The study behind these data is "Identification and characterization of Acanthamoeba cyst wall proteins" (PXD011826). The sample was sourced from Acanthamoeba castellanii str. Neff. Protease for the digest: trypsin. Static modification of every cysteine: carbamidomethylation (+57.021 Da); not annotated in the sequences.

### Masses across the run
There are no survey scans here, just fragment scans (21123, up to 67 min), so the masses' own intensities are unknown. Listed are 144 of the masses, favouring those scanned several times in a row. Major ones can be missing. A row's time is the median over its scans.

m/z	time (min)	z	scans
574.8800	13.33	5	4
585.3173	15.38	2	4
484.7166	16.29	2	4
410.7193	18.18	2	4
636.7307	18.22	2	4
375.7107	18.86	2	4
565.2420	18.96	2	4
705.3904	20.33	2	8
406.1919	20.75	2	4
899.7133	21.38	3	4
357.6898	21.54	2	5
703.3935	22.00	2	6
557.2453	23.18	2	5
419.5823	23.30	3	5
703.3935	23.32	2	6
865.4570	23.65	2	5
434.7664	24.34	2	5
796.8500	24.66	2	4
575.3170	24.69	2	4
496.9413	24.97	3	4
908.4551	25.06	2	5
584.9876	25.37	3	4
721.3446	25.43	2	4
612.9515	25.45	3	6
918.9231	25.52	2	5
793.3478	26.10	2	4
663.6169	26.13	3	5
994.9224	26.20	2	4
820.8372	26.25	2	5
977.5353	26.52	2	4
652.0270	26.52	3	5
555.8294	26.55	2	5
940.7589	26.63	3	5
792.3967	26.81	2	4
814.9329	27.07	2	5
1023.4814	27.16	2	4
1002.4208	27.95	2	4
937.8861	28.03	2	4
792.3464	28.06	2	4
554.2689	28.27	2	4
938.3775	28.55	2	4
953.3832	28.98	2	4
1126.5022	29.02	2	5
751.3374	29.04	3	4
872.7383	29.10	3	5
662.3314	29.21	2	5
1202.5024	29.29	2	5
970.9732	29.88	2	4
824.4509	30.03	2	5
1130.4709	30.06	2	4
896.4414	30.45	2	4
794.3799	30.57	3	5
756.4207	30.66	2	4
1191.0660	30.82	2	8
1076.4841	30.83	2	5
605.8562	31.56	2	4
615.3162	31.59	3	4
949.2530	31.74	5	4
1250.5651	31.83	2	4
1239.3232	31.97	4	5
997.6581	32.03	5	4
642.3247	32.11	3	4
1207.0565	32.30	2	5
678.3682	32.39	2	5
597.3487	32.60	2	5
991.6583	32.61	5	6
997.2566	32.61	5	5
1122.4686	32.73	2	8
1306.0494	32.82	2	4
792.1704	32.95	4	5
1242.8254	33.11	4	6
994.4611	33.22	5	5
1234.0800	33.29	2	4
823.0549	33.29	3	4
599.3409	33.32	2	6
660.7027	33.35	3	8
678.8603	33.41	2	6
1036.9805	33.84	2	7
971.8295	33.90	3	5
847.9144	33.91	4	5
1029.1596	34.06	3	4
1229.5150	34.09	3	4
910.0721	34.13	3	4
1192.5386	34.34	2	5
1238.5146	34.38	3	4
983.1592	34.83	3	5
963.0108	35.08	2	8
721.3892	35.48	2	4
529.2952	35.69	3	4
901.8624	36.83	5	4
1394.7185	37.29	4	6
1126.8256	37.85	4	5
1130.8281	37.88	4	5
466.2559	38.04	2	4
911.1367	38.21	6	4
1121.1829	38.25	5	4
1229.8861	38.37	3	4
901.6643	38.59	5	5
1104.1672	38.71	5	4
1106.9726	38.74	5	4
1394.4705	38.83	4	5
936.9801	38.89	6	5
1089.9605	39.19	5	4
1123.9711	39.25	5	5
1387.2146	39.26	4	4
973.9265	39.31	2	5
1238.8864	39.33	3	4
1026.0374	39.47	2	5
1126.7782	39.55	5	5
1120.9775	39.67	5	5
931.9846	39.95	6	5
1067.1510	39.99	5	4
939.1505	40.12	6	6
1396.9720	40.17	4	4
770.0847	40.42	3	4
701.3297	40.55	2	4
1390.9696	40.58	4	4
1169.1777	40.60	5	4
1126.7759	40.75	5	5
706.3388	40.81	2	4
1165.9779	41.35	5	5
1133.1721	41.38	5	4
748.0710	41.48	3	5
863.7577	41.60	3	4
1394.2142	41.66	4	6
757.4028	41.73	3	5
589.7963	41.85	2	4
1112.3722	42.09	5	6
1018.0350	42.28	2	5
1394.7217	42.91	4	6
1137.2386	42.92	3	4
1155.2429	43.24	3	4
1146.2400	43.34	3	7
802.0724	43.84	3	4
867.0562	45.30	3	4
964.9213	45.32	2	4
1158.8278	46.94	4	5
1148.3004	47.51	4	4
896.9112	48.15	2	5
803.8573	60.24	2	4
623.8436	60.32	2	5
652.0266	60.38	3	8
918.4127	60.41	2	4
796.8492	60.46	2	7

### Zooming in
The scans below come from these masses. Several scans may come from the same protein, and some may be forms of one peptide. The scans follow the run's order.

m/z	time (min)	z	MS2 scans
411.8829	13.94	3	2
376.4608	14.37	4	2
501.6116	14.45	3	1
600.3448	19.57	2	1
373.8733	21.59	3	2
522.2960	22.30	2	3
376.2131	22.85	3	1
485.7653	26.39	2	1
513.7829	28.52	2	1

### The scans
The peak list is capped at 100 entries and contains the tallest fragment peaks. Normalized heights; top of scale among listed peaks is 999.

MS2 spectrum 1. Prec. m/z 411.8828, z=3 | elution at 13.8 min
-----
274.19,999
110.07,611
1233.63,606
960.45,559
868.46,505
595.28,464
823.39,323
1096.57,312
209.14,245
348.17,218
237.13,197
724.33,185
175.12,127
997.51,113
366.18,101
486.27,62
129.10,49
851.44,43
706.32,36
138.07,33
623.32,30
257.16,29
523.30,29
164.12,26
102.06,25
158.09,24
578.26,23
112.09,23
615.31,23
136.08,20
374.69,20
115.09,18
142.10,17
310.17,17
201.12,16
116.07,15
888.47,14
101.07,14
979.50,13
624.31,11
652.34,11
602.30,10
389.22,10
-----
Annotation:
- E immonium, 102.06
- H immonium, 110.07
- R-NH3 immonium, 112.09
- y1-NH3, 158.09
- y1, 175.12
- a2, 209.14
- b2, 237.13
- y2-NH3, 257.16
- y2, 274.19
- b5^2+, 310.17
- b3-H2O, 348.17
- b3, 366.18
- b6^2+, 374.69
- y3, 389.22
- y4, 486.27
- internal-PREPD, 595.28
- b5-NH3, 602.30
- y5, 615.31
- y7-NH3, 851.44
- y7, 868.46
- b8, 960.45
- y8-H2O, 979.50
- y8, 997.51
- y9, 1096.57
- parent, 1233.63
Call: HVEPREPDVR
Confidence: secure, 99%
From: WH2 motif domain containing protein (ACA1_127630, L8GE17)

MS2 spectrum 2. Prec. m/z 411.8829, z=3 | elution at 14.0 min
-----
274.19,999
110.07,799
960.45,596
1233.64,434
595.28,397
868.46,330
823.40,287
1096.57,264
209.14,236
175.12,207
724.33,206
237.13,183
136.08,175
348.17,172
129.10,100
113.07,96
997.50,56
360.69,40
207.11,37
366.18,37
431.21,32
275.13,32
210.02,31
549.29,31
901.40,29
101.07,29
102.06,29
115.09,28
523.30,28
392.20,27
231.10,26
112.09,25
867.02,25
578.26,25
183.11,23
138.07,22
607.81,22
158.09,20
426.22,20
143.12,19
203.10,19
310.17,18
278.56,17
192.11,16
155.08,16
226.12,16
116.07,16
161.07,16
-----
The same precursor as scan 1 and at about the same time. The peaks in common include that scan's b3, b5^2+, b8, y1, y2, y7, y8 and y9.
Annotation:
- E immonium, 102.06
- H immonium, 110.07
- R-NH3 immonium, 112.09
- y1-NH3, 158.09
- y1, 175.12
- a2, 209.14
- b2, 237.13
- y2, 274.19
- b5^2+, 310.17
- b3-H2O, 348.17
- b3, 366.18
- y7-NH3^2+, 426.22
- internal-PREPD, 595.28
- y7, 868.46
- b8, 960.45
- y8, 997.50
- y9, 1096.57
- parent, 1233.64
Call: HVEPREPDVR
Confidence: secure, 99%
From: WH2 motif domain containing protein (ACA1_127630, L8GE17)

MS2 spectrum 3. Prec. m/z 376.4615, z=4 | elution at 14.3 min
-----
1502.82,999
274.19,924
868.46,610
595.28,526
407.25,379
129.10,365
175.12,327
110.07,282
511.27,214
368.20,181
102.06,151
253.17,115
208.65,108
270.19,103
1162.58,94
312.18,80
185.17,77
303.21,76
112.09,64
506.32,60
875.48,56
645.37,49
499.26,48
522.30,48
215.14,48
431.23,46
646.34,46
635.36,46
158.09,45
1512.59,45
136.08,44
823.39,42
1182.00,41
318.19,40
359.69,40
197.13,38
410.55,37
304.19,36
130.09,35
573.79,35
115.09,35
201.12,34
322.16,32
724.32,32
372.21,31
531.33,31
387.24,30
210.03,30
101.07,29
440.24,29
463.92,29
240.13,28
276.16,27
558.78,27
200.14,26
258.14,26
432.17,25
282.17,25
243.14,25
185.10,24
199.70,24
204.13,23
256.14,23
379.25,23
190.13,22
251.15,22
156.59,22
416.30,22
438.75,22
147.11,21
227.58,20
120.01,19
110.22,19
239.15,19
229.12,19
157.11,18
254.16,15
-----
Compared with scan 2, this peptide measures about 269.19 Da heavier. Recurring here: scan 2's y1, y2 and y7. Moved by the same mass: scan 2's b2 to 506.32 (b4 here), b3 to 635.36 (b5 here).
Annotation:
- E immonium, 102.06
- H immonium, 110.07
- R-NH3 immonium, 112.09
- y1-H2O, 157.11
- y1-NH3, 158.09
- y1, 175.12
- internal-VE-CO, 201.12
- b3^2+, 204.13
- internal-VE, 229.12
- b2-NH3, 253.17
- internal-PR, 254.16
- b2, 270.19
- y2, 274.19
- b5^2+, 318.19
- b9^3+, 372.21
- a3, 379.25
- b3, 407.25
- b10^3+, 410.55
- y11^3+, 463.92
- y8^2+, 499.26
- b4, 506.32
- internal-PREPD, 595.28
- b5, 635.36
- y7, 868.46
- parent, 1502.82
Call: LRHVEPREPDVR
Confidence: secure, 98%
From: WH2 motif domain containing protein (ACA1_127630, L8GE17)

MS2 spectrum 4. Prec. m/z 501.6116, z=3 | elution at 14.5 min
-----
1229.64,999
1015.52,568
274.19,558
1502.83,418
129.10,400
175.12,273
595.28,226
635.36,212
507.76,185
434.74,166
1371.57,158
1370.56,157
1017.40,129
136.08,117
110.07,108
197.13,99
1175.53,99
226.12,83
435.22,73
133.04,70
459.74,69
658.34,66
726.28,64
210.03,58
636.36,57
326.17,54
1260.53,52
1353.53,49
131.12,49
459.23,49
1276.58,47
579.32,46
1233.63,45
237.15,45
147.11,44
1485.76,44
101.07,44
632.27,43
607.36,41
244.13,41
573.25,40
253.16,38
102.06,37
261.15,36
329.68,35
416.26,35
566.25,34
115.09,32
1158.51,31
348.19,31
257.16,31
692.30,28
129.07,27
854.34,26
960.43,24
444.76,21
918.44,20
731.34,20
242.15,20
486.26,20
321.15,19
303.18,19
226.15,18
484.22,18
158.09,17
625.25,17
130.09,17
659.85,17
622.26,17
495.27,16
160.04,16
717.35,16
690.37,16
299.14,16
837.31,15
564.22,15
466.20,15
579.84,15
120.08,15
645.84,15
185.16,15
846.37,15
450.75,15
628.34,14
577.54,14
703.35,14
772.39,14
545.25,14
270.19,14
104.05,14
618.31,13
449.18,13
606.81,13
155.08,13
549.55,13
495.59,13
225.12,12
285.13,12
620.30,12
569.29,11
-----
The same neutral mass as scan 3, at another charge and at about the same time. Recurring here: scan 3's b2, b5, y1 and y2.
Annotation:
- E immonium, 102.06
- H immonium, 110.07
- y1-NH3, 158.09
- y1, 175.12
- b2-NH3, 253.16
- y2-NH3, 257.16
- b2, 270.19
- y2, 274.19
- internal-VEP, 326.17
- y7^2+, 434.74
- b7^2+, 444.76
- y4, 486.26
- internal-PREPD, 595.28
- b10-NH3^2+, 606.81
- b5, 635.36
- b10, 1229.64
- y10, 1233.63
- parent, 1502.83
Call: LRHVEPREPDVR
Confidence: probable, 95%
From: WH2 motif domain containing protein (ACA1_127630, L8GE17)

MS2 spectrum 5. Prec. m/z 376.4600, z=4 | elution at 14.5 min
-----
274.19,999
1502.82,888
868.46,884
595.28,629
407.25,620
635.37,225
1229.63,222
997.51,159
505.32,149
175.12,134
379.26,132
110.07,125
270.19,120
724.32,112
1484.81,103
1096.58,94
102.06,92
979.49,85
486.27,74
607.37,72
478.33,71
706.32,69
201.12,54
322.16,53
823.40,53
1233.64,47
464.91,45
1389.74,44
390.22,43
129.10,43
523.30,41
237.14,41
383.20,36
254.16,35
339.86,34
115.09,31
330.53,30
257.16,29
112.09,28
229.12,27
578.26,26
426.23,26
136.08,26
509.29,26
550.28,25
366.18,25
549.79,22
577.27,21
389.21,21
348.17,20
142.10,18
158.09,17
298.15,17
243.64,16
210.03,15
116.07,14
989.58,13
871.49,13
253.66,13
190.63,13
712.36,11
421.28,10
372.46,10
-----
Same neutral mass as scan 4, in a different charge state and at about the same time. The peaks in common include scan 4's b2, b5, b10, y1, y2, y4 and y10.
Annotation:
- E immonium, 102.06
- H immonium, 110.07
- R-NH3 immonium, 112.09
- y1-NH3, 158.09
- y1, 175.12
- internal-VE-CO, 201.12
- internal-VE, 229.12
- internal-HV, 237.14
- y4^2+, 243.64
- b4^2+, 253.66
- y2-NH3, 257.16
- b2, 270.19
- y2, 274.19
- b8^3+, 339.86
- internal-HVE-H2O, 348.17
- internal-HVE, 366.18
- a3, 379.26
- internal-EPR, 383.20
- y3, 389.21
- b3-NH3, 390.22
- b3, 407.25
- y7-NH3^2+, 426.23
- y4, 486.27
- b8^2+, 509.29
- internal-PREPD, 595.28
- a5, 607.37
- b5, 635.37
- y7, 868.46
- b7-NH3, 871.49
- y8-H2O, 979.49
- y8, 997.51
- y9, 1096.58
- b10, 1229.63
- y10, 1233.64
- y11, 1389.74
- parent, 1502.82
Call: LRHVEPREPDVR
Confidence: secure, 99%
From: WH2 motif domain containing protein (ACA1_127630, L8GE17)

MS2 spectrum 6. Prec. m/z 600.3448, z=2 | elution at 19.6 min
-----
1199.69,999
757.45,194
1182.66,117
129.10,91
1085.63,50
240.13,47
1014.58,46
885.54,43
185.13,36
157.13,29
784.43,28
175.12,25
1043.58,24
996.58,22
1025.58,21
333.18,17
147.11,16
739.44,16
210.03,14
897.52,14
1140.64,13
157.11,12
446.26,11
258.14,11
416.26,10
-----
Annotation:
- y1-H2O, 157.11
- y1, 175.12
- y3, 416.26
- b7, 784.43
- b8, 897.52
- b9, 1025.58
- y9, 1043.58
- parent, 1199.69
Call: RQAVLSELQR
Confidence: probable, 90%
From: WH2 motif domain containing protein (ACA1_127630, L8GE17)
Apparently also in the isolation window: LAEKPTLLGEK/2 at m/z 599.86, with y1 147.11, b2 185.13, y3 333.18, y4 446.26, y7 757.45, y8 885.54, y9 1014.58, y10 1085.63

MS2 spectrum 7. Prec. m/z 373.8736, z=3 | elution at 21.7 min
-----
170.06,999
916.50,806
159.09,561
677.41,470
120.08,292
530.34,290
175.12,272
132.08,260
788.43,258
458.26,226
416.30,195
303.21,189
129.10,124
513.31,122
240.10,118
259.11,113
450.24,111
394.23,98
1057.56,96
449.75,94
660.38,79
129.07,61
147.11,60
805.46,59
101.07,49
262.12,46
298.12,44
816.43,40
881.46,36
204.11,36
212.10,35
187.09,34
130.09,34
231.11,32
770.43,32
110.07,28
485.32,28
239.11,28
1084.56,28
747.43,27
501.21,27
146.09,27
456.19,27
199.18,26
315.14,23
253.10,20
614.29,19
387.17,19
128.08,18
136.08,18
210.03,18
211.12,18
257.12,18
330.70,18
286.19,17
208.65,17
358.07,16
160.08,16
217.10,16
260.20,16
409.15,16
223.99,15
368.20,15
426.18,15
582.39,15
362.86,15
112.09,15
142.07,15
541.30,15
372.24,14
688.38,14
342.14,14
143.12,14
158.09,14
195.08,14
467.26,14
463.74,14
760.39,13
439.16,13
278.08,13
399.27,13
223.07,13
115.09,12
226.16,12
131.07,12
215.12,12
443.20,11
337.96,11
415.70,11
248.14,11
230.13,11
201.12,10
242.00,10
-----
Annotation:
- Q immonium, 101.07
- R-NH3 immonium, 112.09
- F immonium, 120.08
- y1-NH3, 158.09
- W immonium, 159.09
- y1, 175.12
- y3^2+, 208.65
- internal-QQ, 257.12
- internal-FN, 262.12
- y2-NH3, 286.19
- b2-NH3, 298.12
- y2, 303.21
- b2, 315.14
- y5-NH3^2+, 330.70
- parent-NH3^3+, 368.20
- y3-NH3, 399.27
- y3, 416.30
- b3-NH3, 426.18
- b3, 443.20
- y7^2+, 467.26
- y4-NH3, 513.31
- y4, 530.34
- y5-NH3, 660.38
- y5, 677.41
- y6-NH3, 788.43
- y7-NH3, 916.50
Call: WQQFNLKR
Confidence: secure, 99%
From: WH2 motif domain containing protein (ACA1_127630, L8GE17)

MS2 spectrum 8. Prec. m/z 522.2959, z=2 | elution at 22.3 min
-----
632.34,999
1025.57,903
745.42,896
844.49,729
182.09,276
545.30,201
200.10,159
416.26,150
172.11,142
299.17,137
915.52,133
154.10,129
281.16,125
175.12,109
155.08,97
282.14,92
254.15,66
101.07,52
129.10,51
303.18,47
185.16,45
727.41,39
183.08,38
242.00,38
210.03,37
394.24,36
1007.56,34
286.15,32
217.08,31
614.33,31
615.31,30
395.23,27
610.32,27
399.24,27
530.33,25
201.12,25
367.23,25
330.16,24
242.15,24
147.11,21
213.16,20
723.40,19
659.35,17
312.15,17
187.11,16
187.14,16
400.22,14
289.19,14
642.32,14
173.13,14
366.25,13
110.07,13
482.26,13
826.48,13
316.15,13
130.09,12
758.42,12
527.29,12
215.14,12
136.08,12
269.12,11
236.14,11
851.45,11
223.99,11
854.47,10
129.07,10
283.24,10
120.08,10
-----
Annotation:
- a1, 101.07
- a2, 172.11
- internal-LS-CO, 173.13
- y1, 175.12
- b2-H2O, 182.09
- b2-NH3, 183.08
- internal-VL-CO, 185.16
- b2, 200.10
- internal-LS, 201.12
- internal-VL, 213.16
- internal-SE, 217.08
- internal-LQ, 242.15
- b3-H2O, 281.16
- b3-NH3, 282.14
- y2-NH3, 286.15
- b3, 299.17
- y2, 303.18
- internal-LSE-H2O, 312.15
- internal-LSE, 330.16
- b4-H2O, 394.24
- b4-NH3, 395.23
- y3-NH3, 399.24
- y3, 416.26
- b5-NH3, 482.26
- y4-H2O, 527.29
- y4, 545.30
- b6-H2O, 610.32
- y5-H2O, 614.33
- y5-NH3, 615.31
- y5, 632.34
- b7-H2O, 723.40
- y6-H2O, 727.41
- y6, 745.42
- y7-H2O, 826.48
- y7, 844.49
- y8, 915.52
Call: QAVLSELQR
Confidence: secure, 99%
From: WH2 motif domain containing protein (ACA1_127630, L8GE17)

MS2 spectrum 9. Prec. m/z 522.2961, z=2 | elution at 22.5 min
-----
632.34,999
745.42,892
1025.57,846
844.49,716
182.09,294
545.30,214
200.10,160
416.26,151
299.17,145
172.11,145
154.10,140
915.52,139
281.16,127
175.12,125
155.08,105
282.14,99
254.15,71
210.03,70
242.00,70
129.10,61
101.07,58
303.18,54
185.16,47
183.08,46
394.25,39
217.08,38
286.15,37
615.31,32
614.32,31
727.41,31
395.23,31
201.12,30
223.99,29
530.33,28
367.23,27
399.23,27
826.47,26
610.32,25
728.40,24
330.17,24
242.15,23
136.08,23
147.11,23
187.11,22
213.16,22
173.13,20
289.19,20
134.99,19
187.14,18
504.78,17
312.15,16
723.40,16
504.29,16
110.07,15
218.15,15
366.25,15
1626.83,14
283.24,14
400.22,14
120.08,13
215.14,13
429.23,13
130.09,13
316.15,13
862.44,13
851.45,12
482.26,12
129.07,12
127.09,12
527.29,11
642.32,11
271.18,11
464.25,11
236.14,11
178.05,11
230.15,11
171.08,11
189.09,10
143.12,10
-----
The same precursor as scan 8 and at about the same time. The peaks in common include scan 8's y1, y2, y3, y4, y5, y6, y7 and y8.
Annotation:
- a1, 101.07
- a2, 172.11
- internal-LS-CO, 173.13
- y1, 175.12
- b2-H2O, 182.09
- b2-NH3, 183.08
- internal-VL-CO, 185.16
- internal-SE-CO, 189.09
- b2, 200.10
- internal-LS, 201.12
- internal-VL, 213.16
- internal-SE, 217.08
- internal-LQ, 242.15
- a3, 271.18
- b3-H2O, 281.16
- b3-NH3, 282.14
- y2-NH3, 286.15
- b3, 299.17
- y2, 303.18
- internal-LSE-H2O, 312.15
- internal-LSE, 330.17
- b4-H2O, 394.25
- b4-NH3, 395.23
- y3-NH3, 399.23
- y3, 416.26
- internal-VLSE, 429.23
- b5-NH3, 482.26
- y4-H2O, 527.29
- y4, 545.30
- b6-H2O, 610.32
- y5-H2O, 614.32
- y5-NH3, 615.31
- y5, 632.34
- b7-H2O, 723.40
- y6-H2O, 727.41
- y6, 745.42
- y7-H2O, 826.47
- y7, 844.49
- y8, 915.52
Call: QAVLSELQR
Confidence: secure, 99%
From: WH2 motif domain containing protein (ACA1_127630, L8GE17)

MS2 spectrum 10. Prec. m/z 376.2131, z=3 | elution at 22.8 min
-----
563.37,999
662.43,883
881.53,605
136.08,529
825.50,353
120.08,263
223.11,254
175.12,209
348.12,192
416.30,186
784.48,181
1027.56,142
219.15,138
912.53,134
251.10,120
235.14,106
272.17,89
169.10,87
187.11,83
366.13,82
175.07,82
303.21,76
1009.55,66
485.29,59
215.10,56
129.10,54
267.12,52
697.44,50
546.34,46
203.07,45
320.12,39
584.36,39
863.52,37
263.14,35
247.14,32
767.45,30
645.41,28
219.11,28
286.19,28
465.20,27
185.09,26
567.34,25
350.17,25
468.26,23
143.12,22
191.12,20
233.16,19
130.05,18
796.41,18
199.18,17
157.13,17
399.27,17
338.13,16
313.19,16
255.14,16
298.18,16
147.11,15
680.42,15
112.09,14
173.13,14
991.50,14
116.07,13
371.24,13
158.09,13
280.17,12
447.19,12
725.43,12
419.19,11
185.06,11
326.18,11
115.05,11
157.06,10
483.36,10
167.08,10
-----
Annotation:
- R-NH3 immonium, 112.09
- F immonium, 120.08
- Y immonium, 136.08
- y1-NH3, 158.09
- internal-DS-CO, 175.07
- y1, 175.12
- internal-DS-H2O, 185.06
- a2, 187.11
- internal-DS, 203.07
- b2, 215.10
- internal-VF-CO, 219.15
- internal-SY-CO, 223.11
- internal-YV-CO, 235.14
- internal-VF, 247.14
- internal-SY, 251.10
- internal-YV, 263.14
- y2-NH3, 286.19
- y2, 303.21
- internal-DSY-H2O, 348.12
- internal-SYV, 350.17
- internal-DSY, 366.13
- y3-NH3, 399.27
- y3, 416.30
- b4-H2O, 447.19
- b4, 465.20
- y4-NH3, 546.34
- y4, 563.37
- y5-NH3, 645.41
- y5, 662.43
- y6, 825.50
- y7, 912.53
- y8-H2O, 1009.55
- y8, 1027.56
Call: VDSYVFLKR
Confidence: secure, 99%
From: WH2 motif domain containing protein (ACA1_127630, L8GE17)

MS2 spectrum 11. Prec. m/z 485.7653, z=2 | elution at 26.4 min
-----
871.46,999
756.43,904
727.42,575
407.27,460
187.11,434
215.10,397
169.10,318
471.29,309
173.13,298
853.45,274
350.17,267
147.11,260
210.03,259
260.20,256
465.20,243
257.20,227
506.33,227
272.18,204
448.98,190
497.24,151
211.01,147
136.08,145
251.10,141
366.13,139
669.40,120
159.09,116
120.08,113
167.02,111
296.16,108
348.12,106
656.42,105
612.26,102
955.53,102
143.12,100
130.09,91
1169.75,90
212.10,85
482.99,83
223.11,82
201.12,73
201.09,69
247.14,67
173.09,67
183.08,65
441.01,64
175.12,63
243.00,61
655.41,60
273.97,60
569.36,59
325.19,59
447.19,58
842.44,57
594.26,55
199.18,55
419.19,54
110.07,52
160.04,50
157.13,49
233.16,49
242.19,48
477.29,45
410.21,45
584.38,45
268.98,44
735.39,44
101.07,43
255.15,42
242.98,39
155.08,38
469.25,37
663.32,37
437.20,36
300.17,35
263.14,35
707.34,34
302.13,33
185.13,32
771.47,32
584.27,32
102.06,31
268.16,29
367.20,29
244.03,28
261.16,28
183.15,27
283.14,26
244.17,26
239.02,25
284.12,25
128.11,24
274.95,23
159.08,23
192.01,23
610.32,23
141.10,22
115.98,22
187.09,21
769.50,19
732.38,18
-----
Against scan 10, the neutral mass is about 156.10 Da lighter. Shared peaks include that scan's b2 and b4. Shifted by that mass: that scan's y2 to 147.11 (y1 here), y3 to 260.20 (y2 here), y4 to 407.27 (y3 here), y5 to 506.33 (y4 here), y6 to 669.40 (y5 here).
Annotation:
- F immonium, 120.08
- y1-NH3, 130.09
- Y immonium, 136.08
- y1, 147.11
- a2, 187.11
- b2, 215.10
- internal-SY-CO, 223.11
- internal-FL-CO, 233.16
- y2-H2O, 242.19
- internal-VF, 247.14
- internal-SY, 251.10
- y2, 260.20
- internal-FL, 261.16
- internal-YV, 263.14
- b3-H2O, 284.12
- b3, 302.13
- internal-DSY-H2O, 348.12
- internal-SYV, 350.17
- internal-DSY, 366.13
- y3, 407.27
- internal-YVF, 410.21
- a4, 437.20
- b4-H2O, 447.19
- b4, 465.20
- internal-SYVF, 497.24
- y4, 506.33
- y5, 669.40
- y6, 756.43
- y7-H2O, 853.45
- y7, 871.46
Call: VDSYVFLK
Confidence: secure, 99%
From: WH2 motif domain containing protein (ACA1_127630, L8GE17)

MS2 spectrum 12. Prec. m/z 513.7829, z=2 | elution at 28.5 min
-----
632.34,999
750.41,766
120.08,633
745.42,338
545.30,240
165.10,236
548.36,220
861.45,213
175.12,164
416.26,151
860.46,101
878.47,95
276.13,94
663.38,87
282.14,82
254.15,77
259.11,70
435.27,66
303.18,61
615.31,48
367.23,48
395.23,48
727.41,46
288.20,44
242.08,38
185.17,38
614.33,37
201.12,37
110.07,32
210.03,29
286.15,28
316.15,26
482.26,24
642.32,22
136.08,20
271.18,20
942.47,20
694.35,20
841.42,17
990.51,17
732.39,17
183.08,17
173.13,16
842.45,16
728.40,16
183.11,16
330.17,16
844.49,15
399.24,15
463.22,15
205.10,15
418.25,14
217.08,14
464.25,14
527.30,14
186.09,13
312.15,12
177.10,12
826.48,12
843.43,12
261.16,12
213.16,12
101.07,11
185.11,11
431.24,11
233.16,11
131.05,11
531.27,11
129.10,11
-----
Relative to scan 8, the neutral mass is about 17.03 Da lighter. Recurring here: that scan's y1, y2, y3, y4, y5, y6 and y7. Shifted by that mass: scan 8's b2 to 183.08, b3 to 282.14.
Annotation:
- Q immonium, 101.07
- internal-LS-CO, 173.13
- y1, 175.12
- b2, 183.08
- internal-LS-H2O, 183.11
- internal-VL-CO, 185.17
- internal-LS, 201.12
- internal-VL, 213.16
- internal-SE, 217.08
- a3, 254.15
- b3, 282.14
- y2-NH3, 286.15
- y2, 303.18
- internal-LSE-H2O, 312.15
- internal-LSE, 330.17
- a4, 367.23
- b4, 395.23
- y3-NH3, 399.24
- y3, 416.26
- b5-H2O, 464.25
- b5, 482.26
- y4-H2O, 527.30
- y4, 545.30
- y5-H2O, 614.33
- y5-NH3, 615.31
- y5, 632.34
- y6-H2O, 727.41
- y6-NH3, 728.40
- y6, 745.42
- y7-H2O, 826.48
- y7, 844.49
Call: [Gln->pyro-Glu]-QAVLSELQR
Confidence: secure, 99%
From: WH2 motif domain containing protein (ACA1_127630, L8GE17)
Apparently also in the isolation window: FQSDLFLR/2 at m/z 513.28, with b2 276.13, y2 288.20, y3 435.27, y4 548.36, y5 663.38, y6 750.41, y7 878.47

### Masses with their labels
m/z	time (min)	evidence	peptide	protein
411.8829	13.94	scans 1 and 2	HVEPREPDVR	WH2 motif domain containing protein (L8GE17)
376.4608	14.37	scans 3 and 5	LRHVEPREPDVR	WH2 motif domain containing protein (L8GE17)
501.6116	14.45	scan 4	LRHVEPREPDVR	WH2 motif domain containing protein (L8GE17)
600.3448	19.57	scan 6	RQAVLSELQR	WH2 motif domain containing protein (L8GE17)
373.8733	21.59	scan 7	WQQFNLKR	WH2 motif domain containing protein (L8GE17)
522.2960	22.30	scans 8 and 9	QAVLSELQR	WH2 motif domain containing protein (L8GE17)
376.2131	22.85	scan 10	VDSYVFLKR	WH2 motif domain containing protein (L8GE17)
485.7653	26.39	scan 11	VDSYVFLK	WH2 motif domain containing protein (L8GE17)
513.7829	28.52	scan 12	[Gln->pyro-Glu]-QAVLSELQR	WH2 motif domain containing protein (L8GE17)

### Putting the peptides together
- Scans 1, 2, 3, 4, 5, 6, 7, 8, 9, 10, 11 and 12: 7 peptides of WH2 motif domain containing protein (ACA1_127630, L8GE17). These scans cover residues 89-106, 117-128 and 140-147 of its 335 residues.